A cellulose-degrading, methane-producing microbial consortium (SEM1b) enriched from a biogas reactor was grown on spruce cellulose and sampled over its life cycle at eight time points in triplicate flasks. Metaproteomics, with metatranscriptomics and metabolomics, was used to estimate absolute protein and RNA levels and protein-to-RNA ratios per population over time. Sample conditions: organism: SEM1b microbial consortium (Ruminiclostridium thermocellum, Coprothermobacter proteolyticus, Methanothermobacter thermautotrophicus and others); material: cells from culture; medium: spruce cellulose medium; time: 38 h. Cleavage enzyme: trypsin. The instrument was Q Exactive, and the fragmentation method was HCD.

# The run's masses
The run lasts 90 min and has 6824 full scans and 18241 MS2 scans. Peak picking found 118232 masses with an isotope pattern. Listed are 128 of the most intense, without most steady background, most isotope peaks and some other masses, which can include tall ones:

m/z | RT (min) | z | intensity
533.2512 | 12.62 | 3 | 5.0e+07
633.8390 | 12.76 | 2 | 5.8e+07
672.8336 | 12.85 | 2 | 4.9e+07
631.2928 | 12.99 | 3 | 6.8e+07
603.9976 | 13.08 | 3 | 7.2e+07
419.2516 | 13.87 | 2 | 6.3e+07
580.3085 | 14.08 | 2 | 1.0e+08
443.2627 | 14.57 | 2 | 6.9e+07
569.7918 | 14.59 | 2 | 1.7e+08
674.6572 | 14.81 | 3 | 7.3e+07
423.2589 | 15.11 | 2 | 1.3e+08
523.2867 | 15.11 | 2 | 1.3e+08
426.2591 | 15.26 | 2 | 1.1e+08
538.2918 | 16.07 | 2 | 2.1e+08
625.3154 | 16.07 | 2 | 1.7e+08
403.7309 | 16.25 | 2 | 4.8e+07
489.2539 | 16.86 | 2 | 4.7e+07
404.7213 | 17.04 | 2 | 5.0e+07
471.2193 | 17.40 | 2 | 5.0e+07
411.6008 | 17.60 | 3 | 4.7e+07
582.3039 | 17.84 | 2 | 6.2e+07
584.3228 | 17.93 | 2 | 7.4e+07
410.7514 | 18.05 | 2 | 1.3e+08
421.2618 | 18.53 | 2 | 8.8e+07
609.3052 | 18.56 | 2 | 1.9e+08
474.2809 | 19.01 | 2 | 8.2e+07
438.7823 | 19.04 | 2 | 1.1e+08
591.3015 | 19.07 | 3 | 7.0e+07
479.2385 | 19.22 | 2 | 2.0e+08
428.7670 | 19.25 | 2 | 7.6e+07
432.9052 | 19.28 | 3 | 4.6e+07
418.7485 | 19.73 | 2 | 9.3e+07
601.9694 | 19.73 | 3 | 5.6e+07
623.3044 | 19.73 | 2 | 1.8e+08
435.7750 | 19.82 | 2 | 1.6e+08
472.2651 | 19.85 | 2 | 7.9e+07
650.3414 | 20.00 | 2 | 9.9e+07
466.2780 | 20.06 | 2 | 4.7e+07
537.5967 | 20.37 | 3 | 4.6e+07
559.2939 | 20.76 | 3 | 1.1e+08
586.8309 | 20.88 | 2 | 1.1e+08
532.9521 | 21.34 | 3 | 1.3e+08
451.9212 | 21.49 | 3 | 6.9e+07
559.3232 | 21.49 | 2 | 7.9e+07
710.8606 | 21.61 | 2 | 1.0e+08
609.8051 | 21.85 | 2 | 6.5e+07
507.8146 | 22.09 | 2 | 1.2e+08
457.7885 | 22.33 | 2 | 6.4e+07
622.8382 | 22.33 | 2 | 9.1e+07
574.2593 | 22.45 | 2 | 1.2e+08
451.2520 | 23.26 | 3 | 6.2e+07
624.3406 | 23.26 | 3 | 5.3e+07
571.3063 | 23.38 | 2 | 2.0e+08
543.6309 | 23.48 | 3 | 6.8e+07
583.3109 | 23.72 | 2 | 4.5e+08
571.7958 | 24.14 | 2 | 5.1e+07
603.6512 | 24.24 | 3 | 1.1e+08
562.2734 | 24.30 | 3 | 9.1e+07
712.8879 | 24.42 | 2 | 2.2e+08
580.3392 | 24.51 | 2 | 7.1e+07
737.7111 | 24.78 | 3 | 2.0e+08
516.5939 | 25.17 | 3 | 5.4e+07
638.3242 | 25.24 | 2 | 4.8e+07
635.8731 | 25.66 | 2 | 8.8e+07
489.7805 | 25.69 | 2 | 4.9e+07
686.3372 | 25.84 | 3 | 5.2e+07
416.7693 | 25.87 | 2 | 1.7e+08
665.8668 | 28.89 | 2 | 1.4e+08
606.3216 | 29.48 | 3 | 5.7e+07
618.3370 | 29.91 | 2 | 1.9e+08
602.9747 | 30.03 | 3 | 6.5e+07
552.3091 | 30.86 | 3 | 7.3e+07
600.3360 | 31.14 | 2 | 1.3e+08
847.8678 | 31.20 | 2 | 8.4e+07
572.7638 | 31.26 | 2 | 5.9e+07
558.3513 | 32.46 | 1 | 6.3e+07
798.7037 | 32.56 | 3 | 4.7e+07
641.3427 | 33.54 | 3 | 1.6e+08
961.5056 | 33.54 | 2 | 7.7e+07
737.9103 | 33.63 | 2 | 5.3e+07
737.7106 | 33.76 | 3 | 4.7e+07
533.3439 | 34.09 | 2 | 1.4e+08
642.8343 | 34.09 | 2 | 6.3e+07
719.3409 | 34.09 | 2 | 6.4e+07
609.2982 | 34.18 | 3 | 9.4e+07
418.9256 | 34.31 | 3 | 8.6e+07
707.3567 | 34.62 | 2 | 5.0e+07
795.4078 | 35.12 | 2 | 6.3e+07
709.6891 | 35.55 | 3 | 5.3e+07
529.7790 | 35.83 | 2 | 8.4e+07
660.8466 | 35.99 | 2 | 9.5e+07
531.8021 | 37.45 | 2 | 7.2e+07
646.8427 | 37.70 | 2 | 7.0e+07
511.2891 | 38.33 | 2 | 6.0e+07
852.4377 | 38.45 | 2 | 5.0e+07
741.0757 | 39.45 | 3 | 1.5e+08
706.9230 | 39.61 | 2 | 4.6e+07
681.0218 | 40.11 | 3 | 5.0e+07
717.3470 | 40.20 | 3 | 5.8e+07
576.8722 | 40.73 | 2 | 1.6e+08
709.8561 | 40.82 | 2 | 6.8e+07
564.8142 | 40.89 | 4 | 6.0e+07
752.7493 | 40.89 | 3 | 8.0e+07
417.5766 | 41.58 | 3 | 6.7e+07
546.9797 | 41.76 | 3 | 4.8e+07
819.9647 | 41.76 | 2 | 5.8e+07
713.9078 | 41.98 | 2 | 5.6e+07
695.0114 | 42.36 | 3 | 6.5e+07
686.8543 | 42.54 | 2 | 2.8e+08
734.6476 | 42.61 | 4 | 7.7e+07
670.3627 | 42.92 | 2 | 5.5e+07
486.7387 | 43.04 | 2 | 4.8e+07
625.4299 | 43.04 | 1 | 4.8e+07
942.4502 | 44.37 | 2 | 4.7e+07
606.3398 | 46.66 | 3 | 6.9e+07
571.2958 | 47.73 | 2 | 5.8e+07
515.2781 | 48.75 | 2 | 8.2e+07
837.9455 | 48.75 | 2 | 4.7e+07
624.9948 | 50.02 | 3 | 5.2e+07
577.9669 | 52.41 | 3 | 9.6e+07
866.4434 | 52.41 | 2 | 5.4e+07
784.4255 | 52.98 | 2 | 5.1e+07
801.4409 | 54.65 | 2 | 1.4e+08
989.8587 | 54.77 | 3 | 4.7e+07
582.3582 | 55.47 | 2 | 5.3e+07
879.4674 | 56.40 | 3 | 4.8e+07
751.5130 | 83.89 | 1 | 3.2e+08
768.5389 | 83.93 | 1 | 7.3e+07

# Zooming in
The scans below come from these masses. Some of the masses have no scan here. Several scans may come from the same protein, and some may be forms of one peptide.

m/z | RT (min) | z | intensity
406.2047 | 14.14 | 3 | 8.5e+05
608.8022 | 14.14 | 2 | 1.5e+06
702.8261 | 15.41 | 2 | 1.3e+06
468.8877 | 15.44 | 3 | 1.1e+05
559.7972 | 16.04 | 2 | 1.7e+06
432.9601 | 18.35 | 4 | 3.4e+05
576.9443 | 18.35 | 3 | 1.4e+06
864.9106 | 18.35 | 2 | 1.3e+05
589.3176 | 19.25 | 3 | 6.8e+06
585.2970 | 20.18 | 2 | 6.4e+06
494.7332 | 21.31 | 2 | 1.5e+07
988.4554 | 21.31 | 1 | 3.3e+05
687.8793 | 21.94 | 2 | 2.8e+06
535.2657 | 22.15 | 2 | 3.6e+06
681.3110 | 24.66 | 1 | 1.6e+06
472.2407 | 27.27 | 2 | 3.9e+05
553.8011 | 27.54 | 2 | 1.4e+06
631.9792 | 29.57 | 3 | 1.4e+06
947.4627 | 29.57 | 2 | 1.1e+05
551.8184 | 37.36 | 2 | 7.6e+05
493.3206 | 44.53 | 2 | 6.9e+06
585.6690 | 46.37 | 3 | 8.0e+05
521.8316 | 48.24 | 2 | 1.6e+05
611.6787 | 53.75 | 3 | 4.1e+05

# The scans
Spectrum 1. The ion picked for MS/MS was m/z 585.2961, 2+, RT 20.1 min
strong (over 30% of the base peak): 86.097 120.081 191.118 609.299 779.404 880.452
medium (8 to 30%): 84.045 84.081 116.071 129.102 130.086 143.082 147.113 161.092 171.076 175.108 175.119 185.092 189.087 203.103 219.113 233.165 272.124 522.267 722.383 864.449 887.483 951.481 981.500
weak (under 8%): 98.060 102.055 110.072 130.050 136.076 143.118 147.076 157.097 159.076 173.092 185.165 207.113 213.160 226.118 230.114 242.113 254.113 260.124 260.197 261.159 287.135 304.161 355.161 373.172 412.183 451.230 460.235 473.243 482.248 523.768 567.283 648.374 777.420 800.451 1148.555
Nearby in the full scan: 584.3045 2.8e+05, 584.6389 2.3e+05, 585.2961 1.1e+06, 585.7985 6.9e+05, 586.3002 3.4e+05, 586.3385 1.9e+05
Putative peptide: STTTGISAFER
How sure: confident
From: Riboflavin biosynthesis protein RibBA (ribBA, A3DBL8, Acetivibrio thermocellus)
Interpreted peaks: {"E-H2O immonium": 84.045, "L/I immonium": 86.097, "E immonium": 102.055, "F immonium": 120.081, "int. TG": 159.076, "a2+": 161.092, "b2-H2O+": 171.076, "int. TT-CO": 175.108, "y1+": 175.119, "int. TT-H2O": 185.092, "b2+": 189.087, "int. AF-CO": 191.118, "int. TT": 203.103, "int. AF": 219.113, "int. TTG-H2O": 242.113, "int. TTG": 260.124, "b3-H2O+": 272.124, "y2-NH3+": 287.135, "y2+": 304.161, "b4-H2O+": 373.172, "y3+": 451.230, "y9-H2O++": 482.248, "y4+": 522.267, "y5+": 609.299, "y6+": 722.383, "y7+": 779.404, "y8+": 880.452, "y9+": 981.500}

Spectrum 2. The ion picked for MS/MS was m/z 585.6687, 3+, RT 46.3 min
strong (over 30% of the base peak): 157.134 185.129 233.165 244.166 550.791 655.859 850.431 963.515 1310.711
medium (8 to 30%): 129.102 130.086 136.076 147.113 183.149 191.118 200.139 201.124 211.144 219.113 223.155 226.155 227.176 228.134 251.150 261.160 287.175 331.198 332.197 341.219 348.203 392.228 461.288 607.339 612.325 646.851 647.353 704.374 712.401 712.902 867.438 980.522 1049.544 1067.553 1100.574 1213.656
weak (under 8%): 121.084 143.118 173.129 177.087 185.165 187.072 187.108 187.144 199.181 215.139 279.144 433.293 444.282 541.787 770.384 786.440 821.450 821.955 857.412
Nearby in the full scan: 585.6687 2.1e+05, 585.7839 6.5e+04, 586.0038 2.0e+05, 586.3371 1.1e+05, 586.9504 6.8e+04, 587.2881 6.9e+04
Putative peptide: IAFIPLHLNEYLSPK
How sure: confident
From: Uroporphyrinogen decarboxylase (URO-D) domain-containing protein (TEPIRE1_0323, F4LTG1, Tepidanaerobacter acetatoxydans)
Interpreted peaks: {"y1-H2O+": 129.102, "y1-NH3+": 130.086, "Y immonium": 136.076, "y1+": 147.113, "a2+": 157.134, "int. LS-CO": 173.129, "int. IP-CO": 183.149, "b2+": 185.129, "int. AF-CO": 191.118, "int. LN-CO": 200.139, "int. LS": 201.124, "int. IP": 211.144, "int. AF": 219.113, "int. LH-CO": 223.155, "y2-H2O+": 226.155, "int. LN": 228.134, "int. FI-CO": 233.165, "y2+": 244.166, "int. LH": 251.150, "int. FI": 261.160, "y3+": 331.198, "b3+": 332.197, "int. PLH": 348.203, "y4+": 444.282, "int. IPLH": 461.288, "y9-H2O++": 541.787, "y9++": 550.791, "y11-H2O++": 646.851, "b11-H2O++": 647.353, "y11++": 655.859, "int. PLHLNE": 704.374, "y12++": 712.401, "b12++": 712.902, "y14++": 821.450, "y14++ isotope": 821.955, "y7+": 850.431, "y8+": 963.515, "y9+": 1100.574, "y10+": 1213.656, "y11+": 1310.711}

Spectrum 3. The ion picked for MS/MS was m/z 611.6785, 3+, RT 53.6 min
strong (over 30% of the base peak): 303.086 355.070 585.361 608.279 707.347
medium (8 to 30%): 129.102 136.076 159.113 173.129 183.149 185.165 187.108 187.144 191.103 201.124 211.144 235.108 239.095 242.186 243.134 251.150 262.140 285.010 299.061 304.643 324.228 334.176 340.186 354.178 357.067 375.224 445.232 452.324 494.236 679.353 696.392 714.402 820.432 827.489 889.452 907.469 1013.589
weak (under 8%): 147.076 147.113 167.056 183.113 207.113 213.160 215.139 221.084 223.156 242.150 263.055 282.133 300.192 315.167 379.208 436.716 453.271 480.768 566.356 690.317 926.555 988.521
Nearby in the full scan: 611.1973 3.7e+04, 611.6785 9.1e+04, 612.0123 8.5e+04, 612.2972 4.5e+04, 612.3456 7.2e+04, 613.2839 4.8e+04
Putative peptide: HLQDNVLSVIEPLLKD
How sure: confident
From: Phosphoglucomutase (Cthe_1265, A3DEW8, Acetivibrio thermocellus)
Interpreted peaks: {"a2+": 223.156, "b2+": 251.150, "y2+": 262.140, "int. VLS": 300.192, "b5++": 304.643, "int. PLL": 324.228, "int. IEP": 340.186, "b6++": 354.178, "y3+": 375.224, "b3+": 379.208, "b8-H2O++": 445.232, "int. PLLK": 452.324, "int. IEPL": 453.271, "b4+": 494.236, "y5+": 585.361, "b5+": 608.279, "a6+": 679.353, "b6-NH3+": 690.317, "y6-H2O+": 696.392, "b6+": 707.347, "y6+": 714.402, "b7+": 820.432, "y7+": 827.489, "b8-H2O+": 889.452, "b8+": 907.469, "y8+": 926.555, "b9-H2O+": 988.521, "y9+": 1013.589}

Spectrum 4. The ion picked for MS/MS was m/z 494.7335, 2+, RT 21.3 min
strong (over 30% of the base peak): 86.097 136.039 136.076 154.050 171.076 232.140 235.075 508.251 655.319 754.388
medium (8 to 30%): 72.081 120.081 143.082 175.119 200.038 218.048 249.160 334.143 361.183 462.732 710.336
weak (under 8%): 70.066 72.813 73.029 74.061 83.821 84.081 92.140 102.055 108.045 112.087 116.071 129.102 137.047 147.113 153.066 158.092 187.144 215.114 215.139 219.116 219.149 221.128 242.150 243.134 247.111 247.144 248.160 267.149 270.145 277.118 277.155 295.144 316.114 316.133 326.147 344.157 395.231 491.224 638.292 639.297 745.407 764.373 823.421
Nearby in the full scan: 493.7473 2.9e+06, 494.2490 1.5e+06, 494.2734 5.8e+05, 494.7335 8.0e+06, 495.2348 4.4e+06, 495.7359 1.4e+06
Putative peptide: SM(+15.99)VFFEGR
How sure: confident
From: Uroporphyrinogen decarboxylase (URO-D) domain-containing protein (TEPIRE1_0323, F4LTG1, Tepidanaerobacter acetatoxydans)
Interpreted peaks: {"V immonium": 72.081, "E immonium": 102.055, "R-NH3 immonium": 112.087, "F immonium": 120.081, "y1-NH3+": 158.092, "b2-CH4SO+": 171.076, "y1+": 175.119, "y2-NH3+": 215.114, "int. M(+15.99)V-CO": 219.116, "int. VF-CO": 219.149, "y2+": 232.140, "b2+": 235.075, "int. M(+15.99)V": 247.111, "int. VF": 247.144, "int. FF-CO": 267.149, "b3-CH4SO+": 270.145, "int. FE": 277.118, "int. FF": 295.144, "b3-H2O+": 316.133, "b3+": 334.143, "y3-NH3+": 344.157, "y3+": 361.183, "precursor-CH4SO++": 462.732, "y4-NH3+": 491.224, "y4+": 508.251, "y5-NH3+": 638.292, "y5+": 655.319, "y6+": 754.388}

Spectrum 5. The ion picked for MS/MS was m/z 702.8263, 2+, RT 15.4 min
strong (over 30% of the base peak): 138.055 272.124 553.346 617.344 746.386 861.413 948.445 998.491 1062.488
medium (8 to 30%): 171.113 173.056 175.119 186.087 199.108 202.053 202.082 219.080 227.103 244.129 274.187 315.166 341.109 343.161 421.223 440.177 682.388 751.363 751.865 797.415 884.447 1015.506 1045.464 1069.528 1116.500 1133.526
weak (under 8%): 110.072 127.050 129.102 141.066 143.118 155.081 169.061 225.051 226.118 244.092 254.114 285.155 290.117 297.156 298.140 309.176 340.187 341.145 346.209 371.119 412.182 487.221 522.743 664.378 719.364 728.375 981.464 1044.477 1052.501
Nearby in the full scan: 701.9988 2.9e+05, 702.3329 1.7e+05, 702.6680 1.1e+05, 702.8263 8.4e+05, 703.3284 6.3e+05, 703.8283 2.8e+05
Putative peptide: GDVANSDEPVM(+15.99)VR
How sure: confident
From: Riboflavin biosynthesis protein RibBA (ribBA, A3DBL8, Acetivibrio thermocellus)
Interpreted peaks: {"int. VA-CO": 143.118, "int. VA": 171.113, "b2+": 173.056, "y1+": 175.119, "int. AN": 186.087, "int. EP-CO": 199.108, "int. NS": 202.082, "int. EP": 227.103, "a3+": 244.129, "b3-H2O+": 254.114, "b3+": 272.124, "y2+": 274.187, "int. VAN": 285.155, "a4+": 315.166, "b4+": 343.161, "y3+": 421.223, "b5-NH3+": 440.177, "y9-H2O++": 522.743, "y5-CH4SO+": 553.346, "y5+": 617.344, "y6-CH4SO+": 682.388, "y6-H2O+": 728.375, "y6+": 746.386, "y7-CH4SO+": 797.415, "y7+": 861.413, "y8-CH4SO+": 884.447, "y8+": 948.445, "y9-CH4SO+": 998.491, "y9-H2O+": 1044.477, "y9-NH3+": 1045.464, "y9+": 1062.488, "y10-CH4SO+": 1069.528, "y10-NH3+": 1116.500, "y10+": 1133.526}

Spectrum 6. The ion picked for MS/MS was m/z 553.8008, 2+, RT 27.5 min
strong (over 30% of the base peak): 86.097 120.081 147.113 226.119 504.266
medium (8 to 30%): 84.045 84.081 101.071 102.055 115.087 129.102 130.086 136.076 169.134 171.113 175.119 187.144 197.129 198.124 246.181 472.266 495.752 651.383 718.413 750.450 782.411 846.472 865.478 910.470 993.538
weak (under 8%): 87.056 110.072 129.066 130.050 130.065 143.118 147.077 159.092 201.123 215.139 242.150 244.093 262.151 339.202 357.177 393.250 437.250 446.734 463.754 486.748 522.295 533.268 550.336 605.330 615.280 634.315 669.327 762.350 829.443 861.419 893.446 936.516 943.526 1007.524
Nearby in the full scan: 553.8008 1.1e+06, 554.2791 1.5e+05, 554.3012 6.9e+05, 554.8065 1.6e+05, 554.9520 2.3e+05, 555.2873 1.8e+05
Putative peptide: VPQLM(+15.99)EFVK
How sure: confident
From: Riboflavin biosynthesis protein RibBA (ribBA, A3DBL8, Acetivibrio thermocellus)
Interpreted peaks: {"E-H2O immonium": 84.045, "K-NH3 immonium": 84.081, "L/I immonium": 86.097, "Q immonium": 101.071, "E immonium": 102.055, "F immonium": 120.081, "y1-H2O+": 129.102, "y1-NH3+": 130.086, "y1+": 147.113, "a2+": 169.134, "b2+": 197.129, "int. PQ-CO": 198.124, "int. PQ": 226.119, "int. QL": 242.150, "y2+": 246.181, "int. PQL": 339.202, "y3+": 393.250, "y7-H2O++": 446.734, "y8-CH4SO++": 472.266, "y8-NH3++": 495.752, "y8++": 504.266, "y4+": 522.295, "y5-CH4SO+": 605.330, "int. PQLM(+15.99)E": 615.280, "y5+": 669.327, "y6-CH4SO+": 718.413, "int. PQLM(+15.99)EF": 762.350, "y6+": 782.411, "y7-CH4SO+": 846.472, "b7+": 861.419, "y7-NH3+": 893.446, "y7+": 910.470, "y8-CH4SO+": 943.526, "y8+": 1007.524}

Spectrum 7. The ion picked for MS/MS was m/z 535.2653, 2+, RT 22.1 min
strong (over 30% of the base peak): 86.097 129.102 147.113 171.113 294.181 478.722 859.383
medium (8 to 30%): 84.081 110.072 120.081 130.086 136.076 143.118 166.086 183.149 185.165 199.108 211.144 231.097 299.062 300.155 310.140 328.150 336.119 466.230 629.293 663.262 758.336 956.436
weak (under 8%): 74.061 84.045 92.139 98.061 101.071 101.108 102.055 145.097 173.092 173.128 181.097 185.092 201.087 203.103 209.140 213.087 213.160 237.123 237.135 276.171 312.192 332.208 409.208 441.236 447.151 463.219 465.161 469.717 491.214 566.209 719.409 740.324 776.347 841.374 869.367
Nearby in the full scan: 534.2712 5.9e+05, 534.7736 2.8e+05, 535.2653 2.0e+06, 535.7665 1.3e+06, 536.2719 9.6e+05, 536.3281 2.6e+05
Putative peptide: LPTEYGDFK
How sure: confident
From: Riboflavin biosynthesis protein RibBA (ribBA, A3DBL8, Acetivibrio thermocellus)
Interpreted peaks: {"T immonium": 74.061, "E-H2O immonium": 84.045, "K-NH3 immonium": 84.081, "L/I immonium": 86.097, "K immonium": 101.108, "E immonium": 102.055, "F immonium": 120.081, "y1-H2O+": 129.102, "y1-NH3+": 130.086, "Y immonium": 136.076, "y1+": 147.113, "int. PT-CO": 171.113, "int. PT-H2O": 181.097, "a2+": 183.149, "int. PT": 199.108, "int. TE-CO": 203.103, "b2+": 211.144, "int. TE-H2O": 213.087, "int. TE": 231.097, "y2-H2O+": 276.171, "y2+": 294.181, "int. PTE-H2O": 310.140, "b3+": 312.192, "int. PTE": 328.150, "int. YGD": 336.119, "y3+": 409.208, "b4+": 441.236, "int. EYGD": 465.161, "y4+": 466.230, "y8-H2O++": 469.717, "y8++": 478.722, "int. PTEY": 491.214, "y5+": 629.293, "int. PTEYGD": 663.262, "y6-H2O+": 740.324, "y6+": 758.336, "b7+": 776.347, "y7-H2O+": 841.374, "y7+": 859.383, "y8+": 956.436}

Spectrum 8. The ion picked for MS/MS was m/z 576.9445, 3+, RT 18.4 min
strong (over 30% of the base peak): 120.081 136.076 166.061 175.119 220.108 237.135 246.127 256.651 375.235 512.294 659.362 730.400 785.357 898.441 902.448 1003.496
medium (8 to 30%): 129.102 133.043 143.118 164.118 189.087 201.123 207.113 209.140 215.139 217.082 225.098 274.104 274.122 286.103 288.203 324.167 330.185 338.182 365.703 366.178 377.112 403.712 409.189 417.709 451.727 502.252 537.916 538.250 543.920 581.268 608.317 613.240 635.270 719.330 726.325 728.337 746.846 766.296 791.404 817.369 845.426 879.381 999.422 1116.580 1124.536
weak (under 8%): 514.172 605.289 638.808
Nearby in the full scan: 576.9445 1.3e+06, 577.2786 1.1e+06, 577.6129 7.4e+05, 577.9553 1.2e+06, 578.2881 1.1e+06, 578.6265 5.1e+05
Putative peptide: VHSEC(+57.02)LTGDAFHSLR
How sure: confident
From: Riboflavin biosynthesis protein RibBA (ribBA, A3DBL8, Acetivibrio thermocellus)
Interpreted peaks: {"F immonium": 120.081, "C(cam) immonium": 133.043, "y1+": 175.119, "int. SE-CO": 189.087, "int. SL": 201.123, "a2+": 209.140, "int. LT": 215.139, "int. SE": 217.082, "int. HS": 225.098, "b2+": 237.135, "int. C(+57.02)L-CO": 246.127, "y4++": 256.651, "int. TGD": 274.104, "int. C(+57.02)L": 274.122, "y2+": 288.203, "b3+": 324.167, "y5++": 330.185, "int. HSL": 338.182, "y6++": 365.703, "y3+": 375.235, "int. SEC(+57.02)": 377.112, "y8++": 451.727, "y9++": 502.252, "y4+": 512.294, "int. HSEC(+57.02)": 514.172, "y14+++": 543.920, "b5+": 613.240, "y11++": 638.808, "y5+": 659.362, "b6+": 726.325, "y6+": 730.400, "y13++": 746.846, "y7+": 845.426, "y8+": 902.448, "b9+": 999.422, "y9+": 1003.496, "y10+": 1116.580}

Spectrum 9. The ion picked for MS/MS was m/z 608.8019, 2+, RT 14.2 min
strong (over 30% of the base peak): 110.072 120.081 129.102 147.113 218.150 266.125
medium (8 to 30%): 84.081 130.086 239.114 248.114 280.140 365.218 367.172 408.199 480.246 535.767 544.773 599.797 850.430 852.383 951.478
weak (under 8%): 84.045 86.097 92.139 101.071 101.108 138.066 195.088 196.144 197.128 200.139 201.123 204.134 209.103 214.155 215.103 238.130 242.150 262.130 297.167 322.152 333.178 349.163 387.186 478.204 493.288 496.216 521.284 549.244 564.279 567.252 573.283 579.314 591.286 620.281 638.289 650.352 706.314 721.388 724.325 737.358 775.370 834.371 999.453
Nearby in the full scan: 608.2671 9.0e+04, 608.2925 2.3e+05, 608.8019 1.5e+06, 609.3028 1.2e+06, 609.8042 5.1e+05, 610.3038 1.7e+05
Putative peptide: AGHTEAAVDFAK
How sure: confident
From: Riboflavin biosynthesis protein RibBA (ribBA, A3DBL8, Acetivibrio thermocellus)
Interpreted peaks: {"E-H2O immonium": 84.045, "K-NH3 immonium": 84.081, "a2+": 101.071, "K immonium": 101.108, "H immonium": 110.072, "F immonium": 120.081, "y1-H2O+": 129.102, "y1-NH3+": 130.086, "y1+": 147.113, "int. GH": 195.088, "y2-H2O+": 200.139, "y2-NH3+": 201.123, "int. VD": 215.103, "y2+": 218.150, "a3+": 238.130, "int. HT": 239.114, "int. AAV": 242.150, "b3-H2O+": 248.114, "b3+": 266.125, "b4-H2O+": 349.163, "y3+": 365.218, "b4+": 367.172, "b5-H2O+": 478.204, "y4+": 480.246, "b5+": 496.216, "y10-H2O++": 535.767, "y10++": 544.773, "b6-H2O+": 549.244, "y11-H2O++": 564.279, "b6+": 567.252, "y11++": 573.283, "y5+": 579.314, "precursor-H2O++": 599.797, "b7-H2O+": 620.281, "b7+": 638.289, "y6+": 650.352, "y7+": 721.388, "b8+": 737.358, "b9-H2O+": 834.371, "y8+": 850.430, "b9+": 852.383, "y9+": 951.478, "b10+": 999.453}

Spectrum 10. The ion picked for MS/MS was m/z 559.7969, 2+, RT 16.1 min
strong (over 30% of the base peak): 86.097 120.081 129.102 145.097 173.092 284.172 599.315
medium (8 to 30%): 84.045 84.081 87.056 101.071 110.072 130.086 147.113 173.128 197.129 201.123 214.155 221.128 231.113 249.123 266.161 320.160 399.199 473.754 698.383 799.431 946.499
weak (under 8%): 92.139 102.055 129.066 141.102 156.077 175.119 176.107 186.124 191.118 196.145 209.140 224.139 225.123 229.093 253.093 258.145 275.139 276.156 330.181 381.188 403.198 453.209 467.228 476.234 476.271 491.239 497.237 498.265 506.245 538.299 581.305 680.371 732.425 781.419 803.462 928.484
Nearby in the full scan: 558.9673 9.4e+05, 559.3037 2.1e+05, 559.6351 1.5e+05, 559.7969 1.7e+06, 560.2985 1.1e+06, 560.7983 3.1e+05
Putative peptide: TAFTVTVDHK
How sure: confident
From: Riboflavin biosynthesis protein RibBA (ribBA, A3DBL8, Acetivibrio thermocellus)
Interpreted peaks: {"K-NH3 immonium": 84.081, "H immonium": 110.072, "F immonium": 120.081, "y1-H2O+": 129.102, "y1-NH3+": 130.086, "a2+": 145.097, "y1+": 147.113, "b2+": 173.092, "int. TV-CO": 173.128, "int. TV": 201.123, "int. FT-CO": 221.128, "int. FT-H2O": 231.113, "int. FT": 249.123, "int. DH": 253.093, "y2-H2O+": 266.161, "y2+": 284.172, "b3+": 320.160, "y3-H2O+": 381.188, "y3+": 399.199, "b4-H2O+": 403.198, "int. TVDH": 453.209, "y8++": 473.754, "y4+": 498.265, "y5-H2O+": 581.305, "y5+": 599.315, "y6-H2O+": 680.371, "y6+": 698.383, "y7-H2O+": 781.419, "y7+": 799.431, "y8-H2O+": 928.484, "y8+": 946.499}

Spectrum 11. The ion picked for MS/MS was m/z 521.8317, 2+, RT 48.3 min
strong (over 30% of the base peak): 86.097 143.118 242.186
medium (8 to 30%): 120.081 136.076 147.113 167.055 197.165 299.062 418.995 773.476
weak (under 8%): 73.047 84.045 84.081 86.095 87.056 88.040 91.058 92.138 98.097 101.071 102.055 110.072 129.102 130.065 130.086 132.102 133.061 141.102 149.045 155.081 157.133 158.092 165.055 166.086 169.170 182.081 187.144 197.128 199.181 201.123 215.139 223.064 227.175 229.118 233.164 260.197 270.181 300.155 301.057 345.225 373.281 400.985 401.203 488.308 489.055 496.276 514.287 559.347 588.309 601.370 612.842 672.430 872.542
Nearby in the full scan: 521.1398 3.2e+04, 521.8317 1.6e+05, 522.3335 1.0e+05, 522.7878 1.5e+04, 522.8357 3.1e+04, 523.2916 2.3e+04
Putative peptide: (+57.02)-LVTIADLIK
How sure: probable
From: Riboflavin biosynthesis protein RibBA (ribBA, A3DBL8, Acetivibrio thermocellus)
Interpreted peaks: {"K-NH3 immonium": 84.081, "L/I immonium": 86.097, "D immonium": 88.040, "y1-H2O+": 129.102, "y1-NH3+": 130.086, "a1+": 143.118, "y1+": 147.113, "int. TI-CO": 187.144, "int. TI-H2O": 197.128, "int. LI-CO": 199.181, "int. VT": 201.123, "int. TI": 215.139, "int. LI": 227.175, "int. DL": 229.118, "a2+": 242.186, "y2+": 260.197, "b2+": 270.181, "int. IAD": 300.155, "y3+": 373.281, "int. TIAD": 401.203, "y4+": 488.308, "y5+": 559.347, "y6+": 672.430, "y7+": 773.476, "y8+": 872.542}

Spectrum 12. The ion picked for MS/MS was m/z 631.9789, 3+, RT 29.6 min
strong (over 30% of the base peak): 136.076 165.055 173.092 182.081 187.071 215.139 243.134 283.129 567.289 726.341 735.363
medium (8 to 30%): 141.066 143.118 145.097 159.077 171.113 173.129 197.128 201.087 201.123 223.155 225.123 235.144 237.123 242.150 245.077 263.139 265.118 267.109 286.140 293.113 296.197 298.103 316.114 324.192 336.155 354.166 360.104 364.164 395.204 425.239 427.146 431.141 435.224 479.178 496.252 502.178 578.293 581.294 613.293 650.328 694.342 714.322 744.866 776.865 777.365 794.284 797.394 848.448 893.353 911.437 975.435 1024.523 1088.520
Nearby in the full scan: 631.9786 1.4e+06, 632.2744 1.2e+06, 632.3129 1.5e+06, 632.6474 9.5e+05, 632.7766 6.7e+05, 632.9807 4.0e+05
Putative peptide: ELVTPEHINFM(+15.99)ATYGR
How sure: confident
From: Riboflavin biosynthesis protein RibBA (ribBA, A3DBL8, Acetivibrio thermocellus)
Interpreted peaks: {"Y immonium": 136.076, "a2+": 215.139, "b2-H2O+": 225.123, "b2+": 243.134, "b3-H2O+": 324.192, "int. ATY": 336.155, "int. PEH": 364.164, "y3+": 395.204, "b4-H2O+": 425.239, "y4+": 496.252, "y5+": 567.289, "y10-CH4SO++": 581.294, "y10++": 613.293, "y6-CH4SO+": 650.328, "y12-CH4SO++": 694.342, "y6+": 714.322, "y12++": 726.341, "y13-CH4SO++": 744.866, "y13++": 776.865, "y13++ isotope": 777.365, "y7-CH4SO+": 797.394, "y8-CH4SO+": 911.437, "y8+": 975.435, "y9-CH4SO+": 1024.523, "y9+": 1088.520}

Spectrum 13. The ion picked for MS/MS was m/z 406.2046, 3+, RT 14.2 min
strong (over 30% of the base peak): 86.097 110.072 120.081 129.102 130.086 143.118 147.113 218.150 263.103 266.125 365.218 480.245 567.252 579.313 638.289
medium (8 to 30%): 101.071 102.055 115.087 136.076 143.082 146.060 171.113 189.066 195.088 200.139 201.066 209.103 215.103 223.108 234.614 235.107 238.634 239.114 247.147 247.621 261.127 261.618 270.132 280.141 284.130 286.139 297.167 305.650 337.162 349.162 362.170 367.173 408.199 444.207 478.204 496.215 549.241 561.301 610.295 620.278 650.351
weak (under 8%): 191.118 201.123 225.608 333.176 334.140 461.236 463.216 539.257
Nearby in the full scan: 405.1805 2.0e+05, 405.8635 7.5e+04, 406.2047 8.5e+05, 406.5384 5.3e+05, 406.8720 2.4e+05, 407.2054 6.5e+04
Same neutral mass as scan 9, in a different charge state and at about the same time. Shared peaks include that scan's b6+, b7+, y1+, y2+, y3+, y4+, y5+ and y6+.
Putative peptide: AGHTEAAVDFAK
How sure: confident
From: Riboflavin biosynthesis protein RibBA (ribBA, A3DBL8, Acetivibrio thermocellus)
Interpreted peaks: {"a2+": 101.071, "E immonium": 102.055, "H immonium": 110.072, "int. AA-CO": 115.087, "F immonium": 120.081, "y1-H2O+": 129.102, "y1-NH3+": 130.086, "int. AA": 143.082, "int. AV-CO": 143.118, "y1+": 147.113, "int. AV": 171.113, "int. GH": 195.088, "y2-H2O+": 200.139, "y2-NH3+": 201.123, "int. VD": 215.103, "y2+": 218.150, "int. DF-CO": 235.107, "int. HT": 239.114, "int. DF": 263.103, "b3+": 266.125, "b6++": 284.130, "int. AVD": 286.139, "int. DFA": 334.140, "b4-H2O+": 349.162, "int. VDF": 362.170, "y3+": 365.218, "b4+": 367.173, "y4-NH3+": 463.216, "b5-H2O+": 478.204, "y4+": 480.245, "b5+": 496.215, "a6+": 539.257, "b6-H2O+": 549.241, "y5-H2O+": 561.301, "b6+": 567.252, "y5+": 579.313, "a7+": 610.295, "b7-H2O+": 620.278, "b7+": 638.289, "y6+": 650.351}

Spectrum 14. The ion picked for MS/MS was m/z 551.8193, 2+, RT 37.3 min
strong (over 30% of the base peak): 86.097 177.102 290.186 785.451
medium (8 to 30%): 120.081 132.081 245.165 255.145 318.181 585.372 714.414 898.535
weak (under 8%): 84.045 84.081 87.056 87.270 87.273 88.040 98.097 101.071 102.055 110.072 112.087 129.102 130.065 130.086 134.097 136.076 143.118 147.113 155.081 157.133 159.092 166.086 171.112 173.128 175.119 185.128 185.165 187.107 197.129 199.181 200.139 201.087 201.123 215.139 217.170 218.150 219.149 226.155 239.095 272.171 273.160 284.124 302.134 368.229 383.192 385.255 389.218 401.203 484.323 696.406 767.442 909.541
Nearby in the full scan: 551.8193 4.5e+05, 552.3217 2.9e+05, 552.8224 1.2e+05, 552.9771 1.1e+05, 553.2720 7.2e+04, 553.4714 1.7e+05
Putative peptide: GFIAETVLPR
How sure: confident
From: Uroporphyrinogen decarboxylase (URO-D) domain-containing protein (TEPIRE1_0323, F4LTG1, Tepidanaerobacter acetatoxydans)
Interpreted peaks: {"E-H2O immonium": 84.045, "L/I immonium": 86.097, "E immonium": 102.055, "R-NH3 immonium": 112.087, "F immonium": 120.081, "int. IA-CO": 157.133, "int. TV-CO": 173.128, "y1+": 175.119, "a2+": 177.102, "int. IA": 185.128, "int. AE": 201.087, "int. TV": 201.123, "y2-NH3+": 255.145, "y2+": 272.171, "int. AET-H2O": 284.124, "a3+": 290.186, "int. AET": 302.134, "b3+": 318.181, "y3-NH3+": 368.229, "y3+": 385.255, "b4+": 389.218, "int. AETV": 401.203, "y4+": 484.323, "y5+": 585.372, "y6-H2O+": 696.406, "y6+": 714.414, "y7-H2O+": 767.442, "y7+": 785.451, "y8+": 898.535}

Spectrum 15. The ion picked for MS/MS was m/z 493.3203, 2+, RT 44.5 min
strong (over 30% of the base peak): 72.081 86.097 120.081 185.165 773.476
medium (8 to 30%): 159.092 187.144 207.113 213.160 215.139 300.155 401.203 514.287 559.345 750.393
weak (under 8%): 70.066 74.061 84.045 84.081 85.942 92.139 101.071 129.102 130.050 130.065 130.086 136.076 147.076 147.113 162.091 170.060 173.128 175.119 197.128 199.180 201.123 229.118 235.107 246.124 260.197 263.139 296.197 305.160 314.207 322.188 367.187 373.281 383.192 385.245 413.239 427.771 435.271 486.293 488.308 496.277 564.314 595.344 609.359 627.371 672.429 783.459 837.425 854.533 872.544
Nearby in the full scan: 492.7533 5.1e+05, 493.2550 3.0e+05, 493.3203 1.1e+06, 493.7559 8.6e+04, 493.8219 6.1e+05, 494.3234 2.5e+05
Compared with scan 11, this peptide measures about 57.02 Da lighter. Shared peaks include scan 11's y1+, y2+, y3+, y4+, y5+, y6+, y7+ and y8+. Moved by the same mass: scan 11's b2+ to 213.160.
Putative peptide: LVTIADLIK
How sure: confident
From: Riboflavin biosynthesis protein RibBA (ribBA, A3DBL8, Acetivibrio thermocellus)
Interpreted peaks: {"V immonium": 72.081, "T immonium": 74.061, "K-NH3 immonium": 84.081, "L/I immonium": 86.097, "y1-H2O+": 129.102, "y1-NH3+": 130.086, "y1+": 147.113, "int. VT-CO": 173.128, "a2+": 185.165, "int. TI-CO": 187.144, "int. TI-H2O": 197.128, "int. VT": 201.123, "b2+": 213.160, "int. TI": 215.139, "int. DL": 229.118, "y2+": 260.197, "b3-H2O+": 296.197, "int. IAD": 300.155, "b3+": 314.207, "y3+": 373.281, "int. VTIA": 385.245, "int. TIAD": 401.203, "int. IADL": 413.239, "y8-H2O++": 427.771, "y4+": 488.308, "y5+": 559.345, "b6-H2O+": 595.344, "y6+": 672.429, "y7+": 773.476, "y8-H2O+": 854.533, "y8+": 872.544}

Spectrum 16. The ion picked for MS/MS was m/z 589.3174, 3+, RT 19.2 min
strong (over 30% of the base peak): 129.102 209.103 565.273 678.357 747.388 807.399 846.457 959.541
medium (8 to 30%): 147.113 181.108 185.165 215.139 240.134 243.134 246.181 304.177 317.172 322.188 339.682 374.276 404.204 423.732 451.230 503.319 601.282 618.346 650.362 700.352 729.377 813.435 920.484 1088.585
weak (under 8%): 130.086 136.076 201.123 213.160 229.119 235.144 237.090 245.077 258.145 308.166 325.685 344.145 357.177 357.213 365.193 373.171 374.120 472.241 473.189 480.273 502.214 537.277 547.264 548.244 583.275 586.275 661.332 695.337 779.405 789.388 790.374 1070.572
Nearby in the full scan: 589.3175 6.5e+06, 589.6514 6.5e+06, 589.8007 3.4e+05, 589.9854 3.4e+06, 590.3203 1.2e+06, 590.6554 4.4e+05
Putative peptide: ISAFMKELDRELWK
How sure: unlikely
From: Glutamine synthetase catalytic region (Cthe_0863, A3DDR8, Acetivibrio thermocellus), if the peptide is right
Interpreted peaks: {"y1-H2O+": 129.102, "y1-NH3+": 130.086, "y1+": 147.113, "b2+": 201.123, "b6++": 339.682, "y5-H2O++": 357.213, "b7++": 404.204, "y6++": 423.732, "y7++": 480.273, "b6-NH3+": 661.332, "b6+": 678.357, "b7-H2O+": 789.388, "b7-NH3+": 790.374, "b7+": 807.399, "y6+": 846.457, "b8+": 920.484, "y7+": 959.541, "y8-H2O+": 1070.572, "y8+": 1088.585}

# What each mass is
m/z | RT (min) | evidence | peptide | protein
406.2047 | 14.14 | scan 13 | AGHTEAAVDFAK | ribBA
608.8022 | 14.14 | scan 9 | AGHTEAAVDFAK | ribBA
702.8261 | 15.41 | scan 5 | GDVANSDEPVM(+15.99)VR | ribBA
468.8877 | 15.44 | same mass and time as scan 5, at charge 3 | GDVANSDEPVM(+15.99)VR | ribBA
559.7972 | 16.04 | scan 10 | TAFTVTVDHK | ribBA
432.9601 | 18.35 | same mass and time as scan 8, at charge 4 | VHSEC(+57.02)LTGDAFHSLR | ribBA
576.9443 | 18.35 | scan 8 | VHSEC(+57.02)LTGDAFHSLR | ribBA
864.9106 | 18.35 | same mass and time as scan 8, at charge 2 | VHSEC(+57.02)LTGDAFHSLR | ribBA
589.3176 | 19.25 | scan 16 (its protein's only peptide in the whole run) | ISAFMKELDRELWK (only a guess) | Glutamine synthetase catalytic region (A3DDR8), if the peptide is right (rests on one peptide)
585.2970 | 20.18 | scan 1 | STTTGISAFER | ribBA
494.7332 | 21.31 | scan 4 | SM(+15.99)VFFEGR | Uroporphyrinogen decarboxylase (URO-D) domain-containing protein (F4LTG1)
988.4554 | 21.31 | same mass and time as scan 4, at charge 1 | SM(+15.99)VFFEGR | Uroporphyrinogen decarboxylase (URO-D) domain-containing protein (F4LTG1)
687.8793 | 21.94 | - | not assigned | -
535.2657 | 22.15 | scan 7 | LPTEYGDFK | ribBA
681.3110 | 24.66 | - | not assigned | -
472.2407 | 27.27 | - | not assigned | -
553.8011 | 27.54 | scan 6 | VPQLM(+15.99)EFVK | ribBA
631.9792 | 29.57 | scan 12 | ELVTPEHINFM(+15.99)ATYGR | ribBA
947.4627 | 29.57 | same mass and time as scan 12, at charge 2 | ELVTPEHINFM(+15.99)ATYGR | ribBA
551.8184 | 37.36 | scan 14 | GFIAETVLPR | Uroporphyrinogen decarboxylase (URO-D) domain-containing protein (F4LTG1)
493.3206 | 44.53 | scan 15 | LVTIADLIK | ribBA
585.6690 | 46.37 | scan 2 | IAFIPLHLNEYLSPK | Uroporphyrinogen decarboxylase (URO-D) domain-containing protein (F4LTG1)
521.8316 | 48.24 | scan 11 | (+57.02)-LVTIADLIK | ribBA
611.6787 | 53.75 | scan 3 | HLQDNVLSVIEPLLKD | Phosphoglucomutase (A3DEW8)

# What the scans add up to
- Scans 1, 5, 6, 7, 8, 9, 10, 11, 12, 13 and 15: 9 peptides of Riboflavin biosynthesis protein RibBA (ribBA, A3DBL8, Acetivibrio thermocellus). These scans cover residues 38-53, 83-103, 140-151, 174-182, 188-196, 213-221 and 240-267 of its 413 residues.
- Scans 2, 4 and 14: 3 peptides of Uroporphyrinogen decarboxylase (URO-D) domain-containing protein (TEPIRE1_0323, F4LTG1, Tepidanaerobacter acetatoxydans). These scans cover residues 150-159, 261-275 and 299-306 of its 409 residues.